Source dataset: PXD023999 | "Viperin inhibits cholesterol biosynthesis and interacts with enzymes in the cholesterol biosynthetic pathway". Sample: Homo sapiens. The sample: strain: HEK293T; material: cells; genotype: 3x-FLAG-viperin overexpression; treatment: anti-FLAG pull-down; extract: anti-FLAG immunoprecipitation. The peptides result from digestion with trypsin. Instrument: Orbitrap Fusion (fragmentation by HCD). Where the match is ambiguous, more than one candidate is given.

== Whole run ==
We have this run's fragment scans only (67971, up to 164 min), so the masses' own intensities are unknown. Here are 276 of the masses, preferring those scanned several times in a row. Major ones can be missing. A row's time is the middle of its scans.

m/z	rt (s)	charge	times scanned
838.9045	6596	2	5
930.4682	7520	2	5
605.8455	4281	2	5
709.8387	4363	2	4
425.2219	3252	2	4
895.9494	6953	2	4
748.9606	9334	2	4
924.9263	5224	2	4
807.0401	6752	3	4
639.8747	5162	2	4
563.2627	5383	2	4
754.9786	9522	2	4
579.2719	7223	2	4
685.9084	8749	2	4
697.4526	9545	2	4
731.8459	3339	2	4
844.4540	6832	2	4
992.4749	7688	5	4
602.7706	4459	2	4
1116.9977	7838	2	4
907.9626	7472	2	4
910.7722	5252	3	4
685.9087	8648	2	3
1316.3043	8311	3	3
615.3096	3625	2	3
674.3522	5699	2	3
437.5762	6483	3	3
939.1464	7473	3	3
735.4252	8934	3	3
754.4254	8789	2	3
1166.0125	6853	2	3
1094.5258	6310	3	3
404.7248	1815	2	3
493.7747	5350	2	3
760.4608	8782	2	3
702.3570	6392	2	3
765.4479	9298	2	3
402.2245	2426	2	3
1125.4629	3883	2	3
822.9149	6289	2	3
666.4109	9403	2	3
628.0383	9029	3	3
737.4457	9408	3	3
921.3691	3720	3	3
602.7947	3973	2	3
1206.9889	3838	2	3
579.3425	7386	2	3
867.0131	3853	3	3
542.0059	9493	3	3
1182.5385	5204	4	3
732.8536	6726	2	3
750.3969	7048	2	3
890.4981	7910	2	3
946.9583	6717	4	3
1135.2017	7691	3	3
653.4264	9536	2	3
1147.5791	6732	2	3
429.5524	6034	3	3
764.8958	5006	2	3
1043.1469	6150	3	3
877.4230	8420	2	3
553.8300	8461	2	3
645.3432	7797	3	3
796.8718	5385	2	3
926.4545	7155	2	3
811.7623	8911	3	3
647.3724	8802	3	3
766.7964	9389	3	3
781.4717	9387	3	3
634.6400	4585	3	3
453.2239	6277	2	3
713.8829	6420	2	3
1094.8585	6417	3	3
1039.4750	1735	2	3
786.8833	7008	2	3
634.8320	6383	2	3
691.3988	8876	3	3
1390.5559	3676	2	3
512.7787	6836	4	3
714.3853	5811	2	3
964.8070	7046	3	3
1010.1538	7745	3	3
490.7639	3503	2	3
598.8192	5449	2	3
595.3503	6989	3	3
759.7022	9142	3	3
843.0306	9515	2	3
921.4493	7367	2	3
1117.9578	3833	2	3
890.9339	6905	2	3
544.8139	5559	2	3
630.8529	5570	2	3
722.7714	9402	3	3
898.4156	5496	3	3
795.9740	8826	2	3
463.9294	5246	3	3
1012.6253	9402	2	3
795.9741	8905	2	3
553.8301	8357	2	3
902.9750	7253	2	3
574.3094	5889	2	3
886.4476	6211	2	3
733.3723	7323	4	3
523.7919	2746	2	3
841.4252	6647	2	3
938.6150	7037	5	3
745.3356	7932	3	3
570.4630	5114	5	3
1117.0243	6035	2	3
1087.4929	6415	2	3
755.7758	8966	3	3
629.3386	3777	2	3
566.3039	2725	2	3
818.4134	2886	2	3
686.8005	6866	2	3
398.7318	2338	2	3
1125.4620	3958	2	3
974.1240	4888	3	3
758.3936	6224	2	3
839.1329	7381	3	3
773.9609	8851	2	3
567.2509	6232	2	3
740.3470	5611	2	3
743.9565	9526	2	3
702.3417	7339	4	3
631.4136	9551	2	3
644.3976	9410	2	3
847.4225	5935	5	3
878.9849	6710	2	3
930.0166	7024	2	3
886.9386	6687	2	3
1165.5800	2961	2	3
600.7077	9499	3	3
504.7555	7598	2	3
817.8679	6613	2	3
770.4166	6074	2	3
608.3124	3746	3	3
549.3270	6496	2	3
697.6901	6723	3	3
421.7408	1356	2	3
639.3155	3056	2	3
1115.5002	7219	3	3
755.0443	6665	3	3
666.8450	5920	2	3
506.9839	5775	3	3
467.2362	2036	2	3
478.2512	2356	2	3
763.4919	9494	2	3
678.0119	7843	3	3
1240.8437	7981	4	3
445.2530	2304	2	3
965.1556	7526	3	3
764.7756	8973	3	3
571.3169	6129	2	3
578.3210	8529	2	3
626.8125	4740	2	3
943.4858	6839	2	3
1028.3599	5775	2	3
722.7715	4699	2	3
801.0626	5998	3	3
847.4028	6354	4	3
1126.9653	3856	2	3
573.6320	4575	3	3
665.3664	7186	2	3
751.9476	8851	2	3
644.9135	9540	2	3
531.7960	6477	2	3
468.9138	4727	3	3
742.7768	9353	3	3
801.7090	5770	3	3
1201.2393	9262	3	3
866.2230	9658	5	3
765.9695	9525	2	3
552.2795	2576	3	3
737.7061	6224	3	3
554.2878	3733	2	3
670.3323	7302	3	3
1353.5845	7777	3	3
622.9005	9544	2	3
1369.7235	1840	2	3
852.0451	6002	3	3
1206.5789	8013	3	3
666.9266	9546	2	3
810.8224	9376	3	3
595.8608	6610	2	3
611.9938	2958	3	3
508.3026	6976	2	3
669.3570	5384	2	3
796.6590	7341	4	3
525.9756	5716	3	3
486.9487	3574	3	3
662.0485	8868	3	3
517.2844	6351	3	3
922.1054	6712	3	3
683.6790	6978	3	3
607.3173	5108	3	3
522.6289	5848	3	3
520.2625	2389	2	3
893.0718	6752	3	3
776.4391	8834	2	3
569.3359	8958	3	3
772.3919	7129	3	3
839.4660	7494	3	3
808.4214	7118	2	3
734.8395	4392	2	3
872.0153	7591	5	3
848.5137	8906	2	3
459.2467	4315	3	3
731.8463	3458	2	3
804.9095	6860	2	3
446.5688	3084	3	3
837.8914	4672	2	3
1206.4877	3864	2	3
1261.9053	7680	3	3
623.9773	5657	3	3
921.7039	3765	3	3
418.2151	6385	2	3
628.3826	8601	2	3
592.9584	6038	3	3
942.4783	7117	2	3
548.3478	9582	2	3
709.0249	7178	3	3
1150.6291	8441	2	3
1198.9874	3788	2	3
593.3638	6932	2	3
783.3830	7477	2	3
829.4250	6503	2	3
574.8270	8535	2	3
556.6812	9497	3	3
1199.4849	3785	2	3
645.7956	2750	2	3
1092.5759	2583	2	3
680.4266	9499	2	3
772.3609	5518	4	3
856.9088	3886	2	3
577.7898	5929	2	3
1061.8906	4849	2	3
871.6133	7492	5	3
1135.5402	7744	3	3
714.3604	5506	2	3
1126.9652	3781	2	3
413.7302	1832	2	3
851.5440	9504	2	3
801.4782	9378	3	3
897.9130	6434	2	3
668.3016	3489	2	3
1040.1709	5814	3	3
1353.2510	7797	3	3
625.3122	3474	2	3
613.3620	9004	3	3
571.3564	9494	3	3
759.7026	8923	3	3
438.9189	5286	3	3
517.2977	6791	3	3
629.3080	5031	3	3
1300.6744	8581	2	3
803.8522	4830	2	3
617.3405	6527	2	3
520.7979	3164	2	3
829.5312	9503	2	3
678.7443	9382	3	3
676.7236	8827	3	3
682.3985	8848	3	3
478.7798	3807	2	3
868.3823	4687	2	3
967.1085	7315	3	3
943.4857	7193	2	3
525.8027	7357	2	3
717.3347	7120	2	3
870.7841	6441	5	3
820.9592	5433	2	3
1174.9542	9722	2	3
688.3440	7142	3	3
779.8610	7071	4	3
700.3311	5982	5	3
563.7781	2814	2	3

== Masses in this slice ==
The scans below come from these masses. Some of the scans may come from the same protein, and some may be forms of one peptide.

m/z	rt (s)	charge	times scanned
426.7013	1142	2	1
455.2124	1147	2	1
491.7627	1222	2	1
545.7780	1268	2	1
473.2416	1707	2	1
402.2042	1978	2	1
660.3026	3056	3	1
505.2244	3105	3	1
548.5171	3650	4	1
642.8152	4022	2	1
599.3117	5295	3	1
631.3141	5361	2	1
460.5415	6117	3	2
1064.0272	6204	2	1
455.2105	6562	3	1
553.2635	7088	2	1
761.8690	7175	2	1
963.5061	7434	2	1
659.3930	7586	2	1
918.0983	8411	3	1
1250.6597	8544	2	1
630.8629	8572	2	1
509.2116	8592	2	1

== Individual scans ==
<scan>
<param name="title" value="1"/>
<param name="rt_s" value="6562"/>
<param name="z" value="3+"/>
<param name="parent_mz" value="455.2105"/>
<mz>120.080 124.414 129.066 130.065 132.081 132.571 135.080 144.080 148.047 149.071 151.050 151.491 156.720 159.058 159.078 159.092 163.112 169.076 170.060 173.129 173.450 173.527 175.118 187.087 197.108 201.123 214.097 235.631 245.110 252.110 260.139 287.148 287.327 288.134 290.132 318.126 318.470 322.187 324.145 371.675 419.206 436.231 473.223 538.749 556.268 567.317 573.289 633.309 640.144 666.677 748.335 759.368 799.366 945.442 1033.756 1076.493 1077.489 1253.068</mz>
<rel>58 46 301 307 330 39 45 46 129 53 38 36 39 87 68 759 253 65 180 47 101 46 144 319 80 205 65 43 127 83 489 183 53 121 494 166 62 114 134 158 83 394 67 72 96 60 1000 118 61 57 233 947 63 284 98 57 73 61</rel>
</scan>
Fragment ions: 175.118: y1 +R, 322.187: y2 +F, 436.231: y3 +N, 573.289: y4 +H, 287.148: y4++, 759.368: y5 +W, 945.442: y6 +W, 473.223: y6++, 1076.493: y7 +M, 538.749: y7++, 288.134: b2 +TW, 419.206: y3-NH3, 556.268: y4-NH3, 371.675: y5-NH3++, 260.139: a2, 252.110: int(HN), 290.132: int(WM-CO), 318.126: int(WM), 324.145: int(WH), 120.080: imm F, 159.092: imm W, 1077.489: y7 isotope
Top hit: TWMWWHNFR, probability 98%
From: Protein arginine N-methyltransferase 5 (PRMT5, O14744)

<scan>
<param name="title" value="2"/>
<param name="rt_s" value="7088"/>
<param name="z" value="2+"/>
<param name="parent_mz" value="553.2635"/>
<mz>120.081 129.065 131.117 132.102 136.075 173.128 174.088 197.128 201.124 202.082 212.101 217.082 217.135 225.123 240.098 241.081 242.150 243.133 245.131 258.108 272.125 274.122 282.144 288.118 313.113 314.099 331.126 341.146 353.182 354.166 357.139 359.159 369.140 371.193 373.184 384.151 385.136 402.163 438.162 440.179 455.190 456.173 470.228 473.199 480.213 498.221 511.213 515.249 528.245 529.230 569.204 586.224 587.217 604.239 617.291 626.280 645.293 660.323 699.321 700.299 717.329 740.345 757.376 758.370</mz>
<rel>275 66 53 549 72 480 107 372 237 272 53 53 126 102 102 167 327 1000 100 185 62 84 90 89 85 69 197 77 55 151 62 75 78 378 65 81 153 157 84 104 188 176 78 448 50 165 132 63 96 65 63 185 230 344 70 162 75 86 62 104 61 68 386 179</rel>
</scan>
Fragment ions: 132.102: y1 +L, 202.082: b2 +NS, 331.126: b3 +E, 402.163: b4 +A, 473.199: b5 +A, 604.239: b6 +M, 717.329: b7 +L, 243.133: y2-H2O, 371.193: y3-H2O, 758.370: y7-NH3, 313.113: b3-H2O, 314.099: b3-NH3, 384.151: b4-H2O, 385.136: b4-NH3, 455.190: b5-H2O, 456.173: b5-NH3, 586.224: b6-H2O, 587.217: b6-NH3, 700.299: b7-NH3, 174.088: a2, 217.082: int(SE), 217.135: int(ML-CO), 240.098: int(QE-H2O), 242.150: int(LQ), 245.131: int(ML), 258.108: int(QE), 272.125: int(EAA), 274.122: int(AAM), 288.118: int(SEA), 359.159: int(SEAA)
Top hit: NSEAAMLQEL, probability 99%
From: Protein arginine N-methyltransferase 5 (PRMT5, O14744)

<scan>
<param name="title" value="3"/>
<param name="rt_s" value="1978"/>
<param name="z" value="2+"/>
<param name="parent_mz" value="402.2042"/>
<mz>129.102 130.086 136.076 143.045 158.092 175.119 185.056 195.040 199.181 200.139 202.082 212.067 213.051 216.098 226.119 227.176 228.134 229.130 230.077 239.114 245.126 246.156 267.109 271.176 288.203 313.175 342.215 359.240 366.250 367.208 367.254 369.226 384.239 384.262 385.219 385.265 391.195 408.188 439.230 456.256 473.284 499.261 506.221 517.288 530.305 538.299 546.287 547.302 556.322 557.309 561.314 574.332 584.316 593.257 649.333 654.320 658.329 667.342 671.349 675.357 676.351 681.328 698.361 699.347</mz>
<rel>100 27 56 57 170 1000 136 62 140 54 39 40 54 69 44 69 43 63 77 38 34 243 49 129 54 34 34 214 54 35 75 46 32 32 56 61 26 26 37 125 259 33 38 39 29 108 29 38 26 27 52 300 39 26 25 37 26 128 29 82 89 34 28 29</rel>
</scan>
Fragment ions: 175.119: y1 +R, 246.156: y2 +A, 359.240: y3 +L, 473.284: y4 +N, 574.332: y5 +T, 230.077: b2 +DN, 158.092: y1-NH3, 229.130: y2-NH3, 342.215: y3-NH3, 456.256: y4-NH3, 556.322: y5-H2O, 557.309: y5-NH3, 671.349: y6-NH3, 212.067: b2-H2O, 213.051: b2-NH3, 202.082: a2, 200.139: int(NL-CO), 216.098: int(NT), 228.134: int(NL)
Top hit: DNTNLAR, probability 99%
From: Protein arginine N-methyltransferase 5 (PRMT5, O14744)

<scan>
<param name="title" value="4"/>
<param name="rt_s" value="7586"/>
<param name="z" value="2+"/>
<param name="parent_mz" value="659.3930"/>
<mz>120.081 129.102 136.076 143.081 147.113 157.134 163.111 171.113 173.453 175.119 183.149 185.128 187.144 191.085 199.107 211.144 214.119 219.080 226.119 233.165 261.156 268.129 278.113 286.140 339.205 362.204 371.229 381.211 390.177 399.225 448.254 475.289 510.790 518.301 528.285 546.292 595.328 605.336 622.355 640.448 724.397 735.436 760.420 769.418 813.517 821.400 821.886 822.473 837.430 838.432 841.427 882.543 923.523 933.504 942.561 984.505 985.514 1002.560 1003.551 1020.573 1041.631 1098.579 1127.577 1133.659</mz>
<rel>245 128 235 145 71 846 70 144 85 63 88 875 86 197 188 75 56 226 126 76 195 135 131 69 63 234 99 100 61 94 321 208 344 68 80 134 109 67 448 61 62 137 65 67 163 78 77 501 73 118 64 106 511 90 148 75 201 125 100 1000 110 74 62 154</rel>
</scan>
Fragment ions: 147.113: y1 +K, 261.156: y2 +N, 362.204: y3 +T, 475.289: y4 +L, 622.355: y5 +F, 735.436: y6 +I, 822.473: y7 +S, 923.523: y8 +T, 1020.573: y9 +P, 510.790: y9++, 1133.659: y10 +L, 185.128: b2 +AI, 129.102: y1-H2O, 605.336: y5-NH3, 1002.560: y9-H2O, 1003.551: y9-NH3, 157.134: a2, 171.113: int(PT-CO), 183.149: int(LP-CO), 199.107: int(PT), 211.144: int(LP), 268.129: int(PTS-H2O), 286.140: int(PTS), 399.225: int(LPTS), 546.292: int(PTSIF), 120.081: imm F
Top hit: AILPTSIFLTNK, probability 99%
From: Protein arginine N-methyltransferase 5 (PRMT5, O14744)

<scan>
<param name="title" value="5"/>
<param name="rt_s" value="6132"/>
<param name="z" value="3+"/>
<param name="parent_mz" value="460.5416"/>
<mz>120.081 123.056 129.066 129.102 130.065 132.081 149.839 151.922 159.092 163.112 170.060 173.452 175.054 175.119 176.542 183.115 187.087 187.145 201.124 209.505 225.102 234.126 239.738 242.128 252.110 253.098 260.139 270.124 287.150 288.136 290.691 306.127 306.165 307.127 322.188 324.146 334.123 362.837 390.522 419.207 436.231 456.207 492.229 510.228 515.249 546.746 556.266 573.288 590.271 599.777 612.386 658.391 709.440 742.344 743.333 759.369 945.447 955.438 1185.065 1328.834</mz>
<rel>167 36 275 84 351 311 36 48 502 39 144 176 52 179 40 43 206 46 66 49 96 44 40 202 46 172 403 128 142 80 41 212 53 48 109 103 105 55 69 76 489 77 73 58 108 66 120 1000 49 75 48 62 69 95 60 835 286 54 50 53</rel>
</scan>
Relative to scan 1, the neutral mass is about 15.99 Da heavier. The peaks in common include scan 1's b2, y1, y2, y3, y4, y4++, y5 and y6. Shifted by that mass, divided by the ion's charge: that scan's y7++ to 546.746.
Fragment ions: 175.119: y1 +R, 322.188: y2 +F, 436.231: y3 +N, 573.288: y4 +H, 287.150: y4++, 759.369: y5 +W, 945.447: y6 +W, 546.746: y7++ +M[+15.9949], 288.136: b2 +TW, 419.207: y3-NH3, 556.266: y4-NH3, 742.344: y5-NH3, 270.124: b2-H2O, 743.333: b5-CH4SO, 260.139: a2, 252.110: int(HN), 306.127: int(WM[+15.9949]-CO), 324.146: int(WH), 334.123: int(WM[+15.9949]), 510.228: int(WWH), 120.081: imm F, 159.092: imm W
Top hit: TWM[+15.9949]WWHNFR, probability 98%
From: Protein arginine N-methyltransferase 5 (PRMT5, O14744)

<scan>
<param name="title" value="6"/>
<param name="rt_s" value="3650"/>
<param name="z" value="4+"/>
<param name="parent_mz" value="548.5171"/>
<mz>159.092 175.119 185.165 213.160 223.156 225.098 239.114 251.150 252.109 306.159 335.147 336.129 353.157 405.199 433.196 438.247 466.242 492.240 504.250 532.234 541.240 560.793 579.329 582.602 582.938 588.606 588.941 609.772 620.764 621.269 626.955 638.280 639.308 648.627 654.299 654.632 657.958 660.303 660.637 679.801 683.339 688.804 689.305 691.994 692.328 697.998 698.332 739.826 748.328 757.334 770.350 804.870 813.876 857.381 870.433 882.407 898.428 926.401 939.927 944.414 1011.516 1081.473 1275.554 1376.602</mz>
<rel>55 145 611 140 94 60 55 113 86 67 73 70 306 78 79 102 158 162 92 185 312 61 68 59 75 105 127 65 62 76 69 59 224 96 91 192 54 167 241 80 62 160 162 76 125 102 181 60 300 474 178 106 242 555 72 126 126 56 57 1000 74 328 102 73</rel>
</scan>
Fragment ions: 175.119: y1 +R, 306.159: y2 +M, 492.240: y3 +W, 639.308: y4 +F, 770.350: y5 +M, 857.381: y6 +S, 944.414: y7 +S, 1081.473: y8 +H, 541.240: y8++, 609.772: y9++ +H, 1275.554: y10 +G, 638.280: y10++, 1376.602: y11 +T, 688.804: y11++, 757.334: y12++ +H, 813.876: y13++ +I, 882.407: y14++ +H, 588.606: y14+++, 660.303: y16+++ +TN, 697.998: y17+++ +L, 213.160: b2 +VL, 926.401: y7-H2O, 532.234: y8-H2O++, 679.801: y11-H2O++, 748.328: y12-H2O++, 804.870: y13-H2O++, 185.165: a2, 223.156: int(HI-CO), 225.098: int(HS), 239.114: int(HT), 251.150: int(HI), 252.109: int(NH), 335.147: int(TNH-H2O), 353.157: int(TNH), 433.196: int(HTGH), 466.242: int(LTNH), 159.092: imm W, 588.941: y14+++ isotope, 660.637: y16+++ isotope, 689.305: y11++ isotope, 698.332: y17+++ isotope
Top hit: VLTNHIHTGHHSSMFWMR, probability 99%
From: Protein arginine N-methyltransferase 5 (PRMT5, O14744)

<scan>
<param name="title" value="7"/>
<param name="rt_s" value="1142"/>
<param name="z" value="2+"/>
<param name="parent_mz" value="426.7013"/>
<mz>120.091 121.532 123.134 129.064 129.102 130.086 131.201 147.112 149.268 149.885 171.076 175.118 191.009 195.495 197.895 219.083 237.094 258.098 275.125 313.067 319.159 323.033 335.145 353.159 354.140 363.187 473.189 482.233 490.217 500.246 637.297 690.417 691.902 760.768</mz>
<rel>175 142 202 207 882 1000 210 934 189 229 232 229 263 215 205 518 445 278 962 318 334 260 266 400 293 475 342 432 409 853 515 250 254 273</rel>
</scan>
Fragment ions: 147.112: y1 +K, 363.187: y3 +SE, 500.246: y4 +H, 637.297: y5 +H, 319.159: y5++, 353.159: b3 +TNH, 490.217: b4 +H, 129.102: y1-H2O, 130.086: y1-NH3, 482.233: y4-H2O, 335.145: b3-H2O, 473.189: b4-NH3, 237.094: b4-NH3++, 275.125: int(HH), 354.140: int(HSE)
Top hit: TNHHSEK, probability 95%
From: Protein arginine N-methyltransferase 5 (PRMT5, O14744)

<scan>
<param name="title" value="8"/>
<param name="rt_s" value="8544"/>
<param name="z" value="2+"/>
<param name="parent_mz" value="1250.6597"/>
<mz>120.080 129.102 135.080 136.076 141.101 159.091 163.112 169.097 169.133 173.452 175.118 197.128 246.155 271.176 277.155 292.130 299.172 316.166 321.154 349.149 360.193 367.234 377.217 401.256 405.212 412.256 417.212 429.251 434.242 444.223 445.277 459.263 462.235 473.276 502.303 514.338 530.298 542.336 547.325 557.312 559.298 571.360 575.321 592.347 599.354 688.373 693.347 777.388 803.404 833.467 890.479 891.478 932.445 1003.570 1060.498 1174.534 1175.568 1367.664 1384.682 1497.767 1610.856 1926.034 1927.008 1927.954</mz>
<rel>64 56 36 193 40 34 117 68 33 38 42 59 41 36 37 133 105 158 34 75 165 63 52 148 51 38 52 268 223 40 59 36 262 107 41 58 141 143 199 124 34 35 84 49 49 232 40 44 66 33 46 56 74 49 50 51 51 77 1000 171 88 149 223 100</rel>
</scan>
Compared with scan 3, this peptide measures about 1696.91 Da heavier. Recurring here: scan 3's y1, y2 and y4. Shifted by that mass: that scan's b2 to 1927.008 (b18 here).
Fragment ions: 175.118: y1 +R, 246.155: y2 +A, 473.276: y4 +NL, 688.373: y6 +NT, 803.404: y7 +D, 932.445: y8 +E, 1060.498: y9 +Q, 1174.534: y10 +N, 1384.682: y12 +PL, 1497.767: y13 +L, 1610.856: y14 +L, 1926.034: y17 +PAF, 292.130: b3 +GAY, 405.212: b4 +L, 462.235: b5 +G, 575.321: b6 +L, 890.479: b9 +PAF, 1003.570: b10 +L, 1927.008: b18, 1367.664: y12-NH3, 444.223: b5-H2O, 557.312: b6-H2O, 377.217: a4, 434.242: a5, 547.325: a6, 141.101: int(PA-CO), 169.097: int(PA), 277.155: int(YL), 299.172: int(NLA), 316.166: int(PAF), 429.251: int(LPAF), 542.336: int(PAFLL), 120.080: imm F, 136.076: imm Y
Top hit: GAYLGLPAFLLPLNQEDNTNLAR, probability 99%
From: Protein arginine N-methyltransferase 5 (PRMT5, O14744)

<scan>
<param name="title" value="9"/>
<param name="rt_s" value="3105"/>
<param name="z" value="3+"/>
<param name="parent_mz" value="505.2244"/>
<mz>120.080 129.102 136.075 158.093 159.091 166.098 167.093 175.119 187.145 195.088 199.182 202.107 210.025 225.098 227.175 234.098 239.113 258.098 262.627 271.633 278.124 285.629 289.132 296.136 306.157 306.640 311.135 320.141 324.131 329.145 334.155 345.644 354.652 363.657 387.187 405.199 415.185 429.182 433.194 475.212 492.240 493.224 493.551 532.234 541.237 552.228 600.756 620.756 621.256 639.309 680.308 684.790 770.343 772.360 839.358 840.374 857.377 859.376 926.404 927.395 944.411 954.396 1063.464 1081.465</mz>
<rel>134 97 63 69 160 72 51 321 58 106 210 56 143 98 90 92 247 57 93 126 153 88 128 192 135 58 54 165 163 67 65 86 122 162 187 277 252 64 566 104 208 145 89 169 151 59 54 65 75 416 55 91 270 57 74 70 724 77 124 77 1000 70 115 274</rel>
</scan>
Relative to scan 6, this peptide measures about 677.39 Da lighter. The peaks in common include scan 6's y2, y3, y4, y5, y6, y7, y8 and y8++.
Fragment ions: 175.119: y1 +R, 306.157: y2 +M, 492.240: y3 +W, 639.309: y4 +F, 770.343: y5 +M, 857.377: y6 +S, 944.411: y7 +S, 1081.465: y8 +H, 541.237: y8++, 239.113: b2 +HT, 296.136: b3 +G, 433.194: b4 +H, 285.629: b5++ +H, 329.145: b6++ +S, 158.093: y1-NH3, 289.132: y2-NH3, 475.212: y3-NH3, 839.358: y6-H2O, 926.404: y7-H2O, 927.395: y7-NH3, 1063.464: y8-H2O, 532.234: y8-H2O++, 600.756: y9-H2O++, 278.124: b3-H2O, 415.185: b4-H2O, 320.141: b6-H2O++, 363.657: b7-H2O++, 429.182: b8-H2O++, 405.199: a4, 167.093: int(GH-CO), 195.088: int(GH), 225.098: int(HS), 334.155: int(FW), 552.228: int(SMFW), 120.080: imm F, 159.091: imm W
Top hit: HTGHHSSMFWMR, probability 99%
From: Protein arginine N-methyltransferase 5 (PRMT5, O14744)

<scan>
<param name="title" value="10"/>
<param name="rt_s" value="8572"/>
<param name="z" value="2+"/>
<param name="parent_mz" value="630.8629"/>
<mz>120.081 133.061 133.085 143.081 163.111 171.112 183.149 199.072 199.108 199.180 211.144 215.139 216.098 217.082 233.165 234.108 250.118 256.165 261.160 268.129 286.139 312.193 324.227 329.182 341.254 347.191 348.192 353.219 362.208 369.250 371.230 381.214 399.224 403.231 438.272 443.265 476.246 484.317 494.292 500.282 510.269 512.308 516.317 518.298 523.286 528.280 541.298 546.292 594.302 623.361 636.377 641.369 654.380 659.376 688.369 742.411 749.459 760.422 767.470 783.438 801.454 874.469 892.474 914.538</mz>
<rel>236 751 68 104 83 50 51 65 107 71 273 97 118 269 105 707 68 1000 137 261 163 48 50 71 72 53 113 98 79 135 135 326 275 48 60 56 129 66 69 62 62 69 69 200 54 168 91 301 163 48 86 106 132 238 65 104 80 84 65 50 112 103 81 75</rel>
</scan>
Fragment ions: 133.061: y1 +N, 234.108: y2 +T, 347.191: y3 +L, 892.474: y8, 143.081: b2 +AA, 256.165: b3 +I, 369.250: b4 +L, 654.380: b7 +PTS, 767.470: b8 +I, 914.538: b9 +F, 216.098: y2-H2O, 217.082: y2-NH3, 329.182: y3-H2O, 476.246: y4-H2O, 874.469: y8-H2O, 636.377: b7-H2O, 749.459: b8-H2O, 341.254: a4, 171.112: int(PT-CO), 183.149: int(LP-CO), 199.108: int(PT), 211.144: int(LP), 215.139: int(LT), 233.165: int(IF-CO), 261.160: int(IF), 268.129: int(PTS-H2O), 286.139: int(PTS), 312.193: int(LPT), 324.227: int(ILP), 348.192: int(SIF), 362.208: int(FLT), 399.224: int(LPTS), 546.292: int(PTSIF), 659.376: int(PTSIFL), 120.081: imm F
Top hit: AAILPTSIFLTN, probability 99%
From: Protein arginine N-methyltransferase 5 (PRMT5, O14744)

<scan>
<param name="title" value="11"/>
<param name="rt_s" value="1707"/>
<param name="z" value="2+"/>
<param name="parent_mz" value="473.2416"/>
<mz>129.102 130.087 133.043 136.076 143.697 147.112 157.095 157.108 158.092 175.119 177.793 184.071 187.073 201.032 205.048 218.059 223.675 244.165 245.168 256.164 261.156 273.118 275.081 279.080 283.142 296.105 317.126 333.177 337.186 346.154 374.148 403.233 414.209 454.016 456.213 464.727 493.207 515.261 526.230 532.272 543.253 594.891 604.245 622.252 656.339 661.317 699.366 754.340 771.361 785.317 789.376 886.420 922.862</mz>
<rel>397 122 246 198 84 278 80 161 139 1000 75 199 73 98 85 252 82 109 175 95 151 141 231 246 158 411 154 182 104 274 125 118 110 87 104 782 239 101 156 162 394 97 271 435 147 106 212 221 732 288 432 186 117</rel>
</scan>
Fragment ions: 175.119: y1 +R, 403.233: y3 +LD, 532.272: y4 +E, 661.317: y5 +E, 789.376: y6 +Q, 414.209: b3 +RQE, 543.253: b4 +E, 656.339: b5 +L, 771.361: b6 +D, 157.108: y1-H2O, 158.092: y1-NH3, 273.118: y2-NH3, 526.230: b4-NH3, 754.340: b6-NH3, 515.261: a4, 464.727: prec-NH3++
Top hit: RQEELDR, probability 90%

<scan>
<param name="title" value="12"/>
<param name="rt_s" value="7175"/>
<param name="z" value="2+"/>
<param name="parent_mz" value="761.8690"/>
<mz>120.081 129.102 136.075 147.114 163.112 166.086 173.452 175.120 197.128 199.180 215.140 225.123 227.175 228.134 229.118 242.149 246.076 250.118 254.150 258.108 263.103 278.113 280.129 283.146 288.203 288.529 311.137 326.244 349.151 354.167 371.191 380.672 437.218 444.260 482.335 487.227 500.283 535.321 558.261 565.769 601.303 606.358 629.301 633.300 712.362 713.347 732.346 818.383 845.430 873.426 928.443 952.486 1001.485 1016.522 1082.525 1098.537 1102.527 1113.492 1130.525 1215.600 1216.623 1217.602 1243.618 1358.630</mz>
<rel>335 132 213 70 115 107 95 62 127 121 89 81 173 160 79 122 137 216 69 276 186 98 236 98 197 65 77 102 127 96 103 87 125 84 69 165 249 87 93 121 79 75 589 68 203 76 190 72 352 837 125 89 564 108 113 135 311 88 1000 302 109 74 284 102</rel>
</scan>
Fragment ions: 166.086: y1 +F, 280.129: y2 +N, 487.227: b4, 558.261: b5 +A, 629.301: b6 +A, 380.672: b7++ +M, 873.426: b8 +L, 437.218: b8++, 1001.485: b9 +Q, 1130.525: b10 +E, 565.769: b10++, 1243.618: b11 +L, 263.103: y2-NH3, 1113.492: b10-NH3, 601.303: a6, 845.430: a8, 1102.527: a10, 228.134: int(LN), 242.149: int(LQ), 258.108: int(QE), 371.191: int(LQE), 120.081: imm F
Top hit: RNSEAAMLQELNF, probability 99%
From: Protein arginine N-methyltransferase 5 (PRMT5, O14744)

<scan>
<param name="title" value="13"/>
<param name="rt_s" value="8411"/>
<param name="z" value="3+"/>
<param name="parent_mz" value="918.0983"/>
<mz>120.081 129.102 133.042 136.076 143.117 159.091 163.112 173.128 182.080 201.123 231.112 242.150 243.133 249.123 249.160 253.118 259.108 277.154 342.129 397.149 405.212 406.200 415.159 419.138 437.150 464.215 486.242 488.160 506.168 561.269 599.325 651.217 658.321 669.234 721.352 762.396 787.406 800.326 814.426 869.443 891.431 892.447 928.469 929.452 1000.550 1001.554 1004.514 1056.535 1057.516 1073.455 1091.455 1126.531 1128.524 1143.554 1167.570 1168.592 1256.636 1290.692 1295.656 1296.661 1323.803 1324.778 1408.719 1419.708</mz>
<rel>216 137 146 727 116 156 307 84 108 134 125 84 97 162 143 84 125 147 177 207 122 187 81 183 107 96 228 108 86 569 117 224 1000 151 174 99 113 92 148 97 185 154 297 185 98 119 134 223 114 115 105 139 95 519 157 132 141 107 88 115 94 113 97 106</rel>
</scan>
Fragment ions: 182.080: y1 +Y, 253.118: y2 +A, 464.215: y4 +PN, 561.269: y5 +P, 658.321: y6 +P, 814.426: y7 +R, 928.469: y8 +N, 1056.535: y9 +Q, 1143.554: y10 +S, 1256.636: y11 +L, 1419.708: y12 +Y, 437.150: b3 +EFC[+57.0215], 800.326: b6 +SYL, 1091.455: b8 +QY, 1126.531: y10-NH3, 259.108: b2-H2O, 419.138: b3-H2O, 506.168: b4-H2O, 669.234: b5-H2O, 1073.455: b8-H2O, 249.123: a2, 173.128: int(LS-CO), 201.123: int(LS), 242.150: int(LQ), 243.133: int(LE), 249.160: int(YL-CO), 277.154: int(YL), 405.212: int(YLQ), 406.200: int(YLE), 486.242: int(SQNR), 120.081: imm F, 133.042: imm C(cam), 136.076: imm Y
Top hit: EFC[+57.0215]SYLQYLEYLSQNRPPPNAY, probability 99%
From: Protein arginine N-methyltransferase 5 (PRMT5, O14744)

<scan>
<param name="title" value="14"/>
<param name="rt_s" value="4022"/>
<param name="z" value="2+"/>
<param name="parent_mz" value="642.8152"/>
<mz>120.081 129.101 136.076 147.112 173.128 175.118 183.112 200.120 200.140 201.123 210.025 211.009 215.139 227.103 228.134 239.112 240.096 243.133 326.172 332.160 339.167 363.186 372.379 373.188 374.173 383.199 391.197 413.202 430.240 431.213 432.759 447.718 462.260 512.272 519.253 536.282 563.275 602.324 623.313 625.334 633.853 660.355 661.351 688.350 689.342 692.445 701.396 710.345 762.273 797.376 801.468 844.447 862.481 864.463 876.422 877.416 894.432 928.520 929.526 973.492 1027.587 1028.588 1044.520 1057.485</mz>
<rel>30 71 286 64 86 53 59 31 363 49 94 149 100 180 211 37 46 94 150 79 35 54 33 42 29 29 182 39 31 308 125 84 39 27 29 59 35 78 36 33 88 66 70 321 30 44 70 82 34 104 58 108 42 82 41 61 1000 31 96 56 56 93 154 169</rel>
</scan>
Fragment ions: 175.118: y1 +R, 536.282: y4 +PYT, 623.313: y5 +S, 710.345: y6 +S, 797.376: y7 +S, 894.432: y8 +P, 447.718: y8++, 1057.485: y9 +Y, 228.134: b2 +NL, 391.197: b3 +Y, 519.253: y4-NH3, 876.422: y8-H2O, 373.188: b3-H2O, 374.173: b3-NH3, 200.140: a2, 136.076: imm Y
Top hit: NLYPSSSPYTR, probability 99%
From: Protein SGT1 homolog (SUGT1, Q9Y2Z0)
Likely interfering peptide: QQVQVVGLQER, charge 2, m/z 642.36; its peaks: 602.324: y5, 701.396: y6, 928.520: y8, 1027.587: y9

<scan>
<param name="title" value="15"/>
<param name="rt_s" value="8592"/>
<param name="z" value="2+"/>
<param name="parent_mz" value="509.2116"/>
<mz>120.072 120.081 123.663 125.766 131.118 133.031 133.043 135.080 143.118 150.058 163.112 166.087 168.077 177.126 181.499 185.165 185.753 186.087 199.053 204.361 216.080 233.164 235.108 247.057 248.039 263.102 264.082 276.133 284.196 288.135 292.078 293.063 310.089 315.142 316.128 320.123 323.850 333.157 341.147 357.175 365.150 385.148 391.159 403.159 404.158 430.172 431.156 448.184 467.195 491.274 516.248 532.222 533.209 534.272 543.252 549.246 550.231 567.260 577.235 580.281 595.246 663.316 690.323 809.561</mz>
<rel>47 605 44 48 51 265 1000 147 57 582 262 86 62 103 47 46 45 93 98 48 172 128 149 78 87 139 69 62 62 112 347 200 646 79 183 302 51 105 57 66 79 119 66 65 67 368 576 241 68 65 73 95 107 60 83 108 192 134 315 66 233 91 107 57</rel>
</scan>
Fragment ions: 150.058: y1 +M, 310.089: y2 +C[+57.0215], 186.087: b2 +QG, 333.157: b3 +F, 448.184: b4 +D, 595.246: b5 +F, 292.078: y2-H2O, 168.077: b2-H2O, 315.142: b3-H2O, 316.128: b3-NH3, 430.172: b4-H2O, 431.156: b4-NH3, 577.235: b5-H2O, 690.323: b6-H2O, 567.260: a5, 235.108: int(FD-CO), 263.102: int(FD), 320.123: int(GFD), 467.195: int(GFDF), 120.081: imm F, 133.043: imm C(cam)
Top hit: QGFDFLC[+57.0215]M, probability 99%
From: Protein arginine N-methyltransferase 5 (PRMT5, O14744)

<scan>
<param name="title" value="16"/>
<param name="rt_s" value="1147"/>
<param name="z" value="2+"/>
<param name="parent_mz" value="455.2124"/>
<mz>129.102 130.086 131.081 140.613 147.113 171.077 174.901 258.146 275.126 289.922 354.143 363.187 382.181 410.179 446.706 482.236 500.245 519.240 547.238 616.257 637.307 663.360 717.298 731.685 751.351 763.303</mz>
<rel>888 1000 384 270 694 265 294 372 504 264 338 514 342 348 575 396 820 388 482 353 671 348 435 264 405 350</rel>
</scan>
Relative to scan 7, this peptide measures about 57.02 Da heavier. The peaks in common include that scan's y1, y3, y4 and y5. Shifted by that mass: that scan's b3 to 410.179 (b4 here), b4 to 547.238 (b5 here).
Fragment ions: 147.113: y1 +K, 363.187: y3 +SE, 500.245: y4 +H, 637.307: y5 +H, 751.351: y6 +N, 410.179: b4, 547.238: b5 +H, 763.303: b7 +SE, 129.102: y1-H2O, 130.086: y1-NH3, 258.146: y2-H2O, 482.236: y4-H2O, 616.257: b6-H2O, 131.081: a2, 382.181: a4, 519.240: a5, 446.706: prec-NH3++, 275.126: int(HH), 354.143: int(HSE)
Top hit: GTNHHSEK, probability 99%
From: Protein arginine N-methyltransferase 5 (PRMT5, O14744)

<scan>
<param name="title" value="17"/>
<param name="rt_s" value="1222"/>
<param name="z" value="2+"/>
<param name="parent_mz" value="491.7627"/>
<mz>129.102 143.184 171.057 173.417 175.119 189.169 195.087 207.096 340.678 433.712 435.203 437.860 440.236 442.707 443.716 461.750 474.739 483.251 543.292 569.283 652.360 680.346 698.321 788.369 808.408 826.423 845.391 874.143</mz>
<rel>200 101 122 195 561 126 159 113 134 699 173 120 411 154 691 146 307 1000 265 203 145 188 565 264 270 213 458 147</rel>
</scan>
Fragment ions: 175.119: y1 +R, 440.236: y3 +HQ, 569.283: y4 +E, 698.321: y5 +E, 543.292: b4, 680.346: b5 +H, 340.678: b5++, 808.408: b6 +Q, 483.251: prec-NH3++
Top hit: KREEHQR, probability 99%
From: Afadin (AFDN, P55196)

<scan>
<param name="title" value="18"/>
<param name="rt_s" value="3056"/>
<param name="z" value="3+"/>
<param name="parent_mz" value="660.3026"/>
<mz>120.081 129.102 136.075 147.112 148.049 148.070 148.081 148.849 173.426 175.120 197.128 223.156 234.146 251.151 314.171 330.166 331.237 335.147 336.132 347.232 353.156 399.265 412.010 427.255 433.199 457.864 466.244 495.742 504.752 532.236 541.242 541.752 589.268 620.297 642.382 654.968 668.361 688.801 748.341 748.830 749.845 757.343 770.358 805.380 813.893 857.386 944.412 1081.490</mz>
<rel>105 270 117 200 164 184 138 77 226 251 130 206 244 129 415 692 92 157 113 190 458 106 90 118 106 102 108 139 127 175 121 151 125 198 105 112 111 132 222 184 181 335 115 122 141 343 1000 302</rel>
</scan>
Against scan 6, the neutral mass is about 212.15 Da lighter. The peaks in common include scan 6's y5, y6, y7, y8, y8++, y11++, y12++ and y13++.
Fragment ions: 175.120: y1 +R, 770.358: y5, 857.386: y6 +S, 944.412: y7 +S, 1081.490: y8 +H, 541.242: y8++, 688.801: y11++ +TGH, 757.343: y12++ +H, 813.893: y13++ +I, 353.156: b3 +TNH, 466.244: b4 +I, 532.236: y8-H2O++, 748.341: y12-H2O++, 748.830: y12-NH3++, 805.380: y13-NH3++, 335.147: b3-H2O, 336.132: b3-NH3, 223.156: int(HI-CO), 251.151: int(HI), 433.199: int(HTGH), 120.081: imm F
Top hit: TNHIHTGHHSSMFWMR, probability 99%
From: Protein arginine N-methyltransferase 5 (PRMT5, O14744)

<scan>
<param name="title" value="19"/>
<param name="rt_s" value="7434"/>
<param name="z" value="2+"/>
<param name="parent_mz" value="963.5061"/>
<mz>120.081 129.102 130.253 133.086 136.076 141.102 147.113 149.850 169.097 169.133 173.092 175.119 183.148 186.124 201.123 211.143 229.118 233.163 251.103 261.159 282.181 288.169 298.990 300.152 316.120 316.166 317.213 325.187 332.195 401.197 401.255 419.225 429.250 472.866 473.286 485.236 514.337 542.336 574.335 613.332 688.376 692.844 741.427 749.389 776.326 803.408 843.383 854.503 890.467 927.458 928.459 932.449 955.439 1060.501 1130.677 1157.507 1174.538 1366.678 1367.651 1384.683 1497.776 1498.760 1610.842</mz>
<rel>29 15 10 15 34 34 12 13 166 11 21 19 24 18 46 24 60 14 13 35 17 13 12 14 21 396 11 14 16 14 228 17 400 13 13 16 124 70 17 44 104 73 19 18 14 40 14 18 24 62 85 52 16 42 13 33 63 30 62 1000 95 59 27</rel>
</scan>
Compared with scan 8, this peptide measures about 574.31 Da lighter. The peaks in common include scan 8's y6, y7, y8, y9, y10, y12, y13 and y14. Shifted by that mass: that scan's b9 to 316.166 (b3 here).
Fragment ions: 175.119: y1 +R, 473.286: y4 +NLA, 574.335: y5 +T, 688.376: y6 +N, 803.408: y7 +D, 932.449: y8 +E, 1060.501: y9 +Q, 1174.538: y10 +N, 1384.683: y12 +PL, 692.844: y12++, 1497.776: y13 +L, 749.389: y13++, 1610.842: y14 +L, 169.097: b2 +PA, 316.166: b3 +F, 429.250: b4 +L, 542.336: b5 +L, 1157.507: y10-NH3, 1366.678: y12-H2O, 1367.651: y12-NH3, 141.102: a2, 288.169: a3, 401.255: a4, 514.337: a5, 183.148: int(LP-CO), 211.143: int(LP), 233.163: int(FL-CO), 261.159: int(FL), 325.187: int(PLN), 332.195: int(AFL), 485.236: int(LNQE), 120.081: imm F
Top hit: PAFLLPLNQEDNTNLAR, probability 99%
From: Protein arginine N-methyltransferase 5 (PRMT5, O14744)

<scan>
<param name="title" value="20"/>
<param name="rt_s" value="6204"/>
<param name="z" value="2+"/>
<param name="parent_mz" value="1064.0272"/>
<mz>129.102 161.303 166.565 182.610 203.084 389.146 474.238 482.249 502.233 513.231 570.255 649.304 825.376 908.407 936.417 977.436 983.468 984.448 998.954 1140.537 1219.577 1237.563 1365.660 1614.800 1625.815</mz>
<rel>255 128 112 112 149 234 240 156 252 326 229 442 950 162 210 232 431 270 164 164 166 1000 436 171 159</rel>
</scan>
Fragment ions: 513.231: y4, 570.255: y5 +G, 825.376: y8 +PSA, 1140.537: y11 +SVE, 1237.563: y12 +P, 1365.660: y13 +K, 1625.815: y15 +FI, 203.084: b2 +AM, 389.146: b4 +EG, 502.233: b5 +I, 649.304: b6 +F, 1614.800: b16, 936.417: y9-H2O, 1219.577: y12-H2O, 474.238: a5
Top hit: AMEGIFIKPSVEPSAGHDEL, probability 99%
From: Stromal cell-derived factor 2-like protein 1 (SDF2L1, Q9HCN8)

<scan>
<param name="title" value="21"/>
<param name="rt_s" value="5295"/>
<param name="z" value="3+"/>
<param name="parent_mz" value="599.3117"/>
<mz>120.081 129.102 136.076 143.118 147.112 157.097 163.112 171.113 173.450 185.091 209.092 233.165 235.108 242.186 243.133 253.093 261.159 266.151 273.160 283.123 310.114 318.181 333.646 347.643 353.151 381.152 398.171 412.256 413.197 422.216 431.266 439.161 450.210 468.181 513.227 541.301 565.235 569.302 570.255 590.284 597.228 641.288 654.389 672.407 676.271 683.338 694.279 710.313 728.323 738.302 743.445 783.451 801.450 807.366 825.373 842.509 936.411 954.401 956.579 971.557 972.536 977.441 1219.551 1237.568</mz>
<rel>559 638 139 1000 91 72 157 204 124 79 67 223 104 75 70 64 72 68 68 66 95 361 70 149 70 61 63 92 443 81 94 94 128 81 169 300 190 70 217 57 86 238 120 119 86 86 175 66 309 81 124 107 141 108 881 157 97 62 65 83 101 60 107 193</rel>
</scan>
Against scan 20, the neutral mass is about 331.13 Da lighter. The peaks in common include scan 20's y4, y5, y8 and y12. Shifted by that mass: that scan's b5 to 171.113 (b2 here), b6 to 318.181 (b3 here).
Fragment ions: 513.227: y4, 570.255: y5 +G, 641.288: y6 +A, 728.323: y7 +S, 825.373: y8 +P, 1237.568: y12, 683.338: y13++ +K, 171.113: b2 +GI, 318.181: b3 +F, 431.266: b4 +I, 743.445: b7 +KPS, 842.509: b8 +V, 971.557: b9 +E, 243.133: y2-H2O, 710.313: y7-H2O, 807.366: y8-H2O, 936.411: y9-H2O, 1219.551: y12-H2O, 143.118: a2, 157.097: int(PS-CO), 185.091: int(PS), 233.165: int(IF-CO), 242.186: int(IK), 253.093: int(HD), 261.159: int(IF), 310.114: int(GHD), 381.152: int(AGHD), 412.256: int(KPSV), 439.161: int(GHDE), 450.210: int(PSAGH), 565.235: int(PSAGHD), 120.081: imm F
Top hit: GIFIKPSVEPSAGHDEL, probability 99%
From: Stromal cell-derived factor 2-like protein 1 (SDF2L1, Q9HCN8)

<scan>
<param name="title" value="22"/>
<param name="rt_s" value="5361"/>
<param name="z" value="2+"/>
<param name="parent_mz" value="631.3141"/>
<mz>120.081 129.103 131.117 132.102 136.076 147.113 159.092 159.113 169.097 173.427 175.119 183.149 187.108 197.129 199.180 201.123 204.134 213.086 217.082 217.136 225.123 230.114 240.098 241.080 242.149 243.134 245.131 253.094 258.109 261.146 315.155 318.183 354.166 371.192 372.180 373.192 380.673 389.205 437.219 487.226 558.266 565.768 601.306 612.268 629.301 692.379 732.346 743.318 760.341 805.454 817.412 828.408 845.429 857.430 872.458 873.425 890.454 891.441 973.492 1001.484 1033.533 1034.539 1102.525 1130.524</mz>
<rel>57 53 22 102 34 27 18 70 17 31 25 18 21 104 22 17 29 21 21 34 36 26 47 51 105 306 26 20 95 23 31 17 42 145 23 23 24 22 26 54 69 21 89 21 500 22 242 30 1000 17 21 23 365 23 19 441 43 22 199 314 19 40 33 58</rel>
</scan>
Against scan 2, this peptide measures about 156.10 Da heavier. Shared peaks include scan 2's y1. Moved by the same mass: that scan's b3 to 487.226 (b4 here), b4 to 558.266 (b5 here), b5 to 629.301 (b6 here), b6 to 760.341 (b7 here), b7 to 873.425 (b8 here).
Fragment ions: 132.102: y1 +L, 261.146: y2 +E, 389.205: y3 +Q, 487.226: b4, 558.266: b5 +A, 629.301: b6 +A, 315.155: b6++, 760.341: b7 +M, 380.673: b7++, 873.425: b8 +L, 437.219: b8++, 1001.484: b9 +Q, 1130.524: b10 +E, 565.768: b10++, 243.134: y2-H2O, 371.192: y3-H2O, 372.180: y3-NH3, 612.268: b6-NH3, 743.318: b7-NH3, 601.306: a6, 732.346: a7, 845.429: a8, 973.492: a9, 1102.525: a10, 217.082: int(SE), 217.136: int(ML-CO), 230.114: int(QE-CO), 240.098: int(QE-H2O), 242.149: int(LQ), 245.131: int(ML), 258.109: int(QE), 373.192: int(MLQ)
Top hit: RNSEAAMLQEL, probability 99%
From: Protein arginine N-methyltransferase 5 (PRMT5, O14744)

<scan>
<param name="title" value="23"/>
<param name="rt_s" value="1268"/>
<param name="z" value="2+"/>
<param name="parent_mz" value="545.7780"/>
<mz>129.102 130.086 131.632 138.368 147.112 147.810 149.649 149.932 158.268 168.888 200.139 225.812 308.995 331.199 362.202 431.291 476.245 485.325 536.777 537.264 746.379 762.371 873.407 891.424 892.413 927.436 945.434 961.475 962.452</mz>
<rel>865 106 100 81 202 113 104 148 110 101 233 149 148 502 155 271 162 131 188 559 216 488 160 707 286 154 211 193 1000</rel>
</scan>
Fragment ions: 147.112: y1 +K, 362.202: y3 +QS, 476.245: y4 +N, 762.371: y7 +GTQ, 962.452: y9 +AE, 200.139: b2 +KA, 129.102: y1-H2O, 130.086: y1-NH3, 873.407: y8-H2O, 945.434: y9-NH3, 537.264: prec-NH3++
Top hit: KAEGTQNQSK, probability 99%
From: Ribosome-binding protein 1 (RRBP1, Q9P2E9)

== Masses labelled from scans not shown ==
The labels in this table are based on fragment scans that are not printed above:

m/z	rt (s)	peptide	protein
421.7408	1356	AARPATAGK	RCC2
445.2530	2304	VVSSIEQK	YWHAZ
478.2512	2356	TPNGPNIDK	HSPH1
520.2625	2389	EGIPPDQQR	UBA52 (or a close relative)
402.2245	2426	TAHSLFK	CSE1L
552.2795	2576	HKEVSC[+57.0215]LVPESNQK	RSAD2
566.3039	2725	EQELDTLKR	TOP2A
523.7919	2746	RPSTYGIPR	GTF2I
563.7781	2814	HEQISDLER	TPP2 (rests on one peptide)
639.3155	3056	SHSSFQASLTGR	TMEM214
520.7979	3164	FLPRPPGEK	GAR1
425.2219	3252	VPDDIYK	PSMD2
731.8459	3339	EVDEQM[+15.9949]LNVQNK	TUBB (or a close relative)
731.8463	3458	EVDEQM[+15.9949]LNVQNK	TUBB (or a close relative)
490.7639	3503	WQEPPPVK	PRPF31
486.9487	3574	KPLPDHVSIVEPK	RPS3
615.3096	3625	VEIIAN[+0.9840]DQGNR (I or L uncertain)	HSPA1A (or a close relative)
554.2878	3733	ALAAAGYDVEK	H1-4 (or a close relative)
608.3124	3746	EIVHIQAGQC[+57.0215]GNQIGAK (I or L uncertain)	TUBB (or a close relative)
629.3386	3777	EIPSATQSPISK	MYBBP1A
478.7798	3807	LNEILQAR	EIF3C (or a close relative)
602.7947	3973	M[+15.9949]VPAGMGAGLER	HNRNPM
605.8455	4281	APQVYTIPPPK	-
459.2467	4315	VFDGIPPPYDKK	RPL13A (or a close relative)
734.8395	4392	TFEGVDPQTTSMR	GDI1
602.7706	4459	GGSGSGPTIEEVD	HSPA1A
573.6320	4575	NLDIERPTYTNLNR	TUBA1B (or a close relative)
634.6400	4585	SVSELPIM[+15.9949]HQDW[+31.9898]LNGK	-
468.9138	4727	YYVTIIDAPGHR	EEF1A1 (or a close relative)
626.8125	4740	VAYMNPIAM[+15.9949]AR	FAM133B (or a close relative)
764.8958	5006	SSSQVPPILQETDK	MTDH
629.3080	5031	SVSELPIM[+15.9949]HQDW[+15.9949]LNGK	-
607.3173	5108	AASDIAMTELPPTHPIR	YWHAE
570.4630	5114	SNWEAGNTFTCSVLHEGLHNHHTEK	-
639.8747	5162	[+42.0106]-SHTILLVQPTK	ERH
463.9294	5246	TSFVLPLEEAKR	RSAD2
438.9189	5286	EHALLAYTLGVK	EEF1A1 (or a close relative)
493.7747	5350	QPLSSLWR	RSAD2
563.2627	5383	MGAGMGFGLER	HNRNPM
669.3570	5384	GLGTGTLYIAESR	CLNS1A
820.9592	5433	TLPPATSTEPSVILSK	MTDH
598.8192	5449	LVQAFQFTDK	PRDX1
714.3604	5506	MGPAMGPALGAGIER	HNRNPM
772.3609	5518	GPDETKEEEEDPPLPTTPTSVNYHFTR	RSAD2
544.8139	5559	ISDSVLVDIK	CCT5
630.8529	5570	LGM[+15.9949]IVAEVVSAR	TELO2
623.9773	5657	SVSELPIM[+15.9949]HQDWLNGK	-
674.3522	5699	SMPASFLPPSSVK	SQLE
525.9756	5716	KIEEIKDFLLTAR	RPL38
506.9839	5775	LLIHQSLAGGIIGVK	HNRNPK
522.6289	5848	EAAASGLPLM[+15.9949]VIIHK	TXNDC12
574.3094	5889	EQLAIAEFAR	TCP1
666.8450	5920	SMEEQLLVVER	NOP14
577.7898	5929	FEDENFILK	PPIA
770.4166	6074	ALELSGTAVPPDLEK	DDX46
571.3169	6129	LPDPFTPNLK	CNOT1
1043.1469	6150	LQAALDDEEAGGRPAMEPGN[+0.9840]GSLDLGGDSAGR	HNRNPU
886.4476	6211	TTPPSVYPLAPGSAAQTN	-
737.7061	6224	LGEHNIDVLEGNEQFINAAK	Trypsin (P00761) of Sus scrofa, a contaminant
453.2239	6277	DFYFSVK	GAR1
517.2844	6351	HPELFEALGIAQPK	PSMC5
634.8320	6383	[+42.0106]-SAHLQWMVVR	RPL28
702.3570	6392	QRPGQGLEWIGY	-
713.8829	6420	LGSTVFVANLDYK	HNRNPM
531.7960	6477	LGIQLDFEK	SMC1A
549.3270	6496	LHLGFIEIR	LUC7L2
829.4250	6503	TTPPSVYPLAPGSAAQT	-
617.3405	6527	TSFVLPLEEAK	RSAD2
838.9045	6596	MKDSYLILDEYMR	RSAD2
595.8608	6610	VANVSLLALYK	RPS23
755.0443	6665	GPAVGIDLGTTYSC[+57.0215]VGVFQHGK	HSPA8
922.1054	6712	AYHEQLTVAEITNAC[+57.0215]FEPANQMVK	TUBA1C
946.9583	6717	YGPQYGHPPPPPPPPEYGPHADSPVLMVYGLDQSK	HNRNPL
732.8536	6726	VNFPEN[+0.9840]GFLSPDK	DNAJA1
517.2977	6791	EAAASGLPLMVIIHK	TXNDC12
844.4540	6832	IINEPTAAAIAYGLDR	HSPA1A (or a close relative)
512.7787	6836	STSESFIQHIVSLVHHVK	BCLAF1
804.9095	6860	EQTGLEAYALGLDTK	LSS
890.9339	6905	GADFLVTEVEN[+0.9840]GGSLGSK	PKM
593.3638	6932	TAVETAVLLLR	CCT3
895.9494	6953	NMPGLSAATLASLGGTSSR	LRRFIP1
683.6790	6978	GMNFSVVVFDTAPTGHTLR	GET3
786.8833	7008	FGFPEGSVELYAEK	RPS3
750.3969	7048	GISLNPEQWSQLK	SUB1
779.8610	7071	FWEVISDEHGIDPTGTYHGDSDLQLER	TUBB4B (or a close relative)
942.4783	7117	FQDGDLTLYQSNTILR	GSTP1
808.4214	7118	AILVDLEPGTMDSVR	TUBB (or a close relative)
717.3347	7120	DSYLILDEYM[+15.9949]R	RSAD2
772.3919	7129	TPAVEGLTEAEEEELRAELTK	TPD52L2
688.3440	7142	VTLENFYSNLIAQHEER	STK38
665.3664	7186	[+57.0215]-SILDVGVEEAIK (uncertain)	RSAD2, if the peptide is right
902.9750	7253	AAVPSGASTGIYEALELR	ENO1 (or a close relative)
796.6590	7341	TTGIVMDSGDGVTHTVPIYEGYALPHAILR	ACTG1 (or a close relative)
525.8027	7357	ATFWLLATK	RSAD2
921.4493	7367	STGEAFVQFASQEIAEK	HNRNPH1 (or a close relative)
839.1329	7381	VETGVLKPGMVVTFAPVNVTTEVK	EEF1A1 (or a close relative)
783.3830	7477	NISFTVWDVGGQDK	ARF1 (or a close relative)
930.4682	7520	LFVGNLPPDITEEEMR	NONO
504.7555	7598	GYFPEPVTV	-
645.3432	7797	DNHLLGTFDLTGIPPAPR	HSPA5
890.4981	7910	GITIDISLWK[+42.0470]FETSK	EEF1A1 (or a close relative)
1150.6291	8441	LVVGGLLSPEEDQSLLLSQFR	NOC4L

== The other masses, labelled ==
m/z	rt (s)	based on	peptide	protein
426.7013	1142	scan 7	TNHHSEK	PRMT5
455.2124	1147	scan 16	GTNHHSEK	PRMT5
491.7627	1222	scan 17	KREEHQR	AFDN
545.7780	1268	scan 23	KAEGTQNQSK	RRBP1
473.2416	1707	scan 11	RQEELDR	-
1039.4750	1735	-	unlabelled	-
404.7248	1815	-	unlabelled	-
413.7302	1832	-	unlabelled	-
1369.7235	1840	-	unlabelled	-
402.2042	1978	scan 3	DNTNLAR	PRMT5
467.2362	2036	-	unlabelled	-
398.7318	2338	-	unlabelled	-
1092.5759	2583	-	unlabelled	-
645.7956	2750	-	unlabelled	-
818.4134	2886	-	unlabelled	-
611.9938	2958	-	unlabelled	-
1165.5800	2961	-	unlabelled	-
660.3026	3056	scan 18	TNHIHTGHHSSMFWMR	PRMT5
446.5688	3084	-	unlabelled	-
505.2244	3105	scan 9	HTGHHSSMFWMR	PRMT5
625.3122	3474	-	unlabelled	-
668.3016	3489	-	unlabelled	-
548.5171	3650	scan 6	VLTNHIHTGHHSSMFWMR	PRMT5
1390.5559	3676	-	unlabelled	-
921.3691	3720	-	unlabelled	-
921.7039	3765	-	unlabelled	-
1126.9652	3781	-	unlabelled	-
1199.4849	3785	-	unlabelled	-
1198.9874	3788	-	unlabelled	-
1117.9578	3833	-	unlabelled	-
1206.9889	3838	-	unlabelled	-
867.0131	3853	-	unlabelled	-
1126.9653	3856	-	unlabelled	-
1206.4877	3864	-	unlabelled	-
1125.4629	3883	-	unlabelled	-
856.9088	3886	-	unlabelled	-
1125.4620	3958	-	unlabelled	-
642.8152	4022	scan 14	NLYPSSSPYTR	SUGT1
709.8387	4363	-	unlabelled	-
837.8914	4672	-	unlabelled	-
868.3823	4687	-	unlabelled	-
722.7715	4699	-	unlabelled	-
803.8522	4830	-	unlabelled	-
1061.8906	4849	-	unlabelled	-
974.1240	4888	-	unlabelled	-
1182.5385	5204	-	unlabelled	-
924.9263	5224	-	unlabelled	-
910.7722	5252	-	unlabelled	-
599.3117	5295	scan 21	GIFIKPSVEPSAGHDEL	SDF2L1
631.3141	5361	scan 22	RNSEAAMLQEL	PRMT5
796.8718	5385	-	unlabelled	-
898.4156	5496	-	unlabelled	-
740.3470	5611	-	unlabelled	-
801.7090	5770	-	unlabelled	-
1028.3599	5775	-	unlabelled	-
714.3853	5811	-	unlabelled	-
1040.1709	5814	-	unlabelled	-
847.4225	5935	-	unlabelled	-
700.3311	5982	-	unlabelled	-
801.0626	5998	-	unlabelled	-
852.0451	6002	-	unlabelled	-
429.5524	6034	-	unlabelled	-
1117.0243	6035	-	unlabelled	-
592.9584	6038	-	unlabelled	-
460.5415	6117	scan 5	TWM[+15.9949]WWHNFR	PRMT5
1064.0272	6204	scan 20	AMEGIFIKPSVEPSAGHDEL	SDF2L1
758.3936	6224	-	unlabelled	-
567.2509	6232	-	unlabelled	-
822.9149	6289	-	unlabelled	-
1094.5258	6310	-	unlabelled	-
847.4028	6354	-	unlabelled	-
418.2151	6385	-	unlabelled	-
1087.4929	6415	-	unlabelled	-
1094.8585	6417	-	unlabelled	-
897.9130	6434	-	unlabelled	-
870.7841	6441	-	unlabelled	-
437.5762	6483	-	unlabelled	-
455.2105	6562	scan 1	TWMWWHNFR	PRMT5
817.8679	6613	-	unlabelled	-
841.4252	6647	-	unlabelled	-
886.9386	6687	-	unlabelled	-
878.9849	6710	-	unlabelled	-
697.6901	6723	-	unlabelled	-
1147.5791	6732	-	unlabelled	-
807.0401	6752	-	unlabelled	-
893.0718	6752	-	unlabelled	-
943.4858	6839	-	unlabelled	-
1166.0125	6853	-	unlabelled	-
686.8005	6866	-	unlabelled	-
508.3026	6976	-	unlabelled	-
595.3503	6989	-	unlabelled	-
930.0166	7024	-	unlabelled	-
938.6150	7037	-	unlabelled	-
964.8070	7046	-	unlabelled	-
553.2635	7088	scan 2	NSEAAMLQEL	PRMT5
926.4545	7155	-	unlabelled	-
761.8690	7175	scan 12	RNSEAAMLQELNF	PRMT5
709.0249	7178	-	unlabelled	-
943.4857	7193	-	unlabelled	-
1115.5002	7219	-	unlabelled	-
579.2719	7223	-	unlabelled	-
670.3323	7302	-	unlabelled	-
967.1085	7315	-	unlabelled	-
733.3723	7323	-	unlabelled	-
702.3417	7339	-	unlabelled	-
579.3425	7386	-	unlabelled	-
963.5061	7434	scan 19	PAFLLPLNQEDNTNLAR	PRMT5
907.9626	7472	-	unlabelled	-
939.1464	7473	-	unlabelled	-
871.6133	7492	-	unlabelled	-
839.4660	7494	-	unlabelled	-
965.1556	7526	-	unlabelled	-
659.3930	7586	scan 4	AILPTSIFLTNK	PRMT5
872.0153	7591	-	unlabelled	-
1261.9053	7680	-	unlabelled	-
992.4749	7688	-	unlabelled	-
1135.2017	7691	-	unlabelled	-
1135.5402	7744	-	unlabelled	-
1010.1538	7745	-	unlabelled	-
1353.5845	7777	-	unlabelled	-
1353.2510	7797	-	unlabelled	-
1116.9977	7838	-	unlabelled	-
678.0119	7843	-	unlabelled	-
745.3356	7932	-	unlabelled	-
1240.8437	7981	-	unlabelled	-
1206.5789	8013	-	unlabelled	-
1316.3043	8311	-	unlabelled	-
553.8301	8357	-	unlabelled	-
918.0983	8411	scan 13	EFC[+57.0215]SYLQYLEYLSQNRPPPNAY	PRMT5
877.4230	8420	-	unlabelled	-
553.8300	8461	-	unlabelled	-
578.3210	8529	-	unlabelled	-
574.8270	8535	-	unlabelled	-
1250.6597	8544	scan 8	GAYLGLPAFLLPLNQEDNTNLAR	PRMT5
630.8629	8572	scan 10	AAILPTSIFLTN	PRMT5
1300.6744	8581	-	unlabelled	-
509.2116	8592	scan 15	QGFDFLC[+57.0215]M	PRMT5
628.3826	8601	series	likely an ethoxylated polymer, one of a series with steps of C2H4O	-
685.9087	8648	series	likely an ethoxylated polymer, one of a series with steps of C2H4O	-
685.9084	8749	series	likely an ethoxylated polymer, one of a series with steps of C2H4O	-
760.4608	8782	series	likely an ethoxylated polymer, one of a series with steps of C2H4O	-
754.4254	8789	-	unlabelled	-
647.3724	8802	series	likely an ethoxylated polymer, one of a series with steps of C2H4O	-
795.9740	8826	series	likely an ethoxylated polymer, one of a series with steps of C2H4O	-
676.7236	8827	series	likely an ethoxylated polymer, one of a series with steps of C2H4O	-
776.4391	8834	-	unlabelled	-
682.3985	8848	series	likely an ethoxylated polymer, one of a series with steps of C2H4O	-
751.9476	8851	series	likely an ethoxylated polymer, one of a series with steps of C2H4O	-
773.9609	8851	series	likely an ethoxylated polymer, one of a series with steps of C2H4O	-
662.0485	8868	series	likely an ethoxylated polymer, one of a series with steps of C2H4O	-
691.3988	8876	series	likely an ethoxylated polymer, one of a series with steps of C2H4O	-
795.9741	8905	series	likely an ethoxylated polymer, one of a series with steps of C2H4O	-
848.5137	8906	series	likely an ethoxylated polymer, one of a series with steps of C2H4O	-
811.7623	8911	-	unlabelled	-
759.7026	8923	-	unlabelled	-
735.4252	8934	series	likely an ethoxylated polymer, one of a series with steps of C2H4O	-
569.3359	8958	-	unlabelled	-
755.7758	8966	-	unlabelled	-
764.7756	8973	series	likely an ethoxylated polymer, one of a series with steps of C2H4O	-
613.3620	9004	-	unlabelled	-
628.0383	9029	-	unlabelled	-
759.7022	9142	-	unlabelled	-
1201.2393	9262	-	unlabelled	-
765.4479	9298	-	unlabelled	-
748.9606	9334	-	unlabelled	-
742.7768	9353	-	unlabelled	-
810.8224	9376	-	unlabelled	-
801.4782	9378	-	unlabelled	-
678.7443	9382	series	likely an ethoxylated polymer, one of a series with steps of C2H4O	-
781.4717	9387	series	likely an ethoxylated polymer, one of a series with steps of C2H4O	-
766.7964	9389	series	likely an ethoxylated polymer, one of a series with steps of C2H4O	-
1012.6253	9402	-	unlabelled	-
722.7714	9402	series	likely an ethoxylated polymer, one of a series with steps of C2H4O	-
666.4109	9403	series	likely an ethoxylated polymer, one of a series with steps of C2H4O	-
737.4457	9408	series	likely an ethoxylated polymer, one of a series with steps of C2H4O	-
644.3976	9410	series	likely an ethoxylated polymer, one of a series with steps of C2H4O	-
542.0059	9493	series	likely an ethoxylated polymer, one of a series with steps of C2H4O	-
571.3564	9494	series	likely an ethoxylated polymer, one of a series with steps of C2H4O	-
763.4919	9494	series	likely an ethoxylated polymer, one of a series with steps of C2H4O	-
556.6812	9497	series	likely an ethoxylated polymer, one of a series with steps of C2H4O	-
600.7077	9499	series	likely an ethoxylated polymer, one of a series with steps of C2H4O	-
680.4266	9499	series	likely an ethoxylated polymer, one of a series with steps of C2H4O	-
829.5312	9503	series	likely an ethoxylated polymer, one of a series with steps of C2H4O	-
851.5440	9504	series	likely an ethoxylated polymer, one of a series with steps of C2H4O	-
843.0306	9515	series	likely an ethoxylated polymer, one of a series with steps of C2H4O	-
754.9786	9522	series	likely an ethoxylated polymer, one of a series with steps of C2H4O	-
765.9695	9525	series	likely an ethoxylated polymer, one of a series with steps of C2H4O	-
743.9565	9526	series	likely an ethoxylated polymer, one of a series with steps of C2H4O	-
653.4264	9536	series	likely an ethoxylated polymer, one of a series with steps of C2H4O	-
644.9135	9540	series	likely an ethoxylated polymer, one of a series with steps of C2H4O	-
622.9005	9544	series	likely an ethoxylated polymer, one of a series with steps of C2H4O	-
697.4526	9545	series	likely an ethoxylated polymer, one of a series with steps of C2H4O	-
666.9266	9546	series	likely an ethoxylated polymer, one of a series with steps of C2H4O	-
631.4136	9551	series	likely an ethoxylated polymer, one of a series with steps of C2H4O	-
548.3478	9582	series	likely an ethoxylated polymer, one of a series with steps of C2H4O	-
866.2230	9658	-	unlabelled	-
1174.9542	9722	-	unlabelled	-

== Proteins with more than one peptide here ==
- Scans 1, 2, 3, 4, 5, 6, 7, 8, 9, 10, 12, 13, 15, 16, 18, 19 and 22: 16 peptides of Protein arginine N-methyltransferase 5 (PRMT5, O14744). These scans cover residues 36-43, 101-154, 185-193, 228-240 and 268-297 of its 637 residues.
- Scans 20 and 21: 2 peptides of Stromal cell-derived factor 2-like protein 1 (SDF2L1, Q9HCN8). These scans cover residues 202-221 of its 221 residues.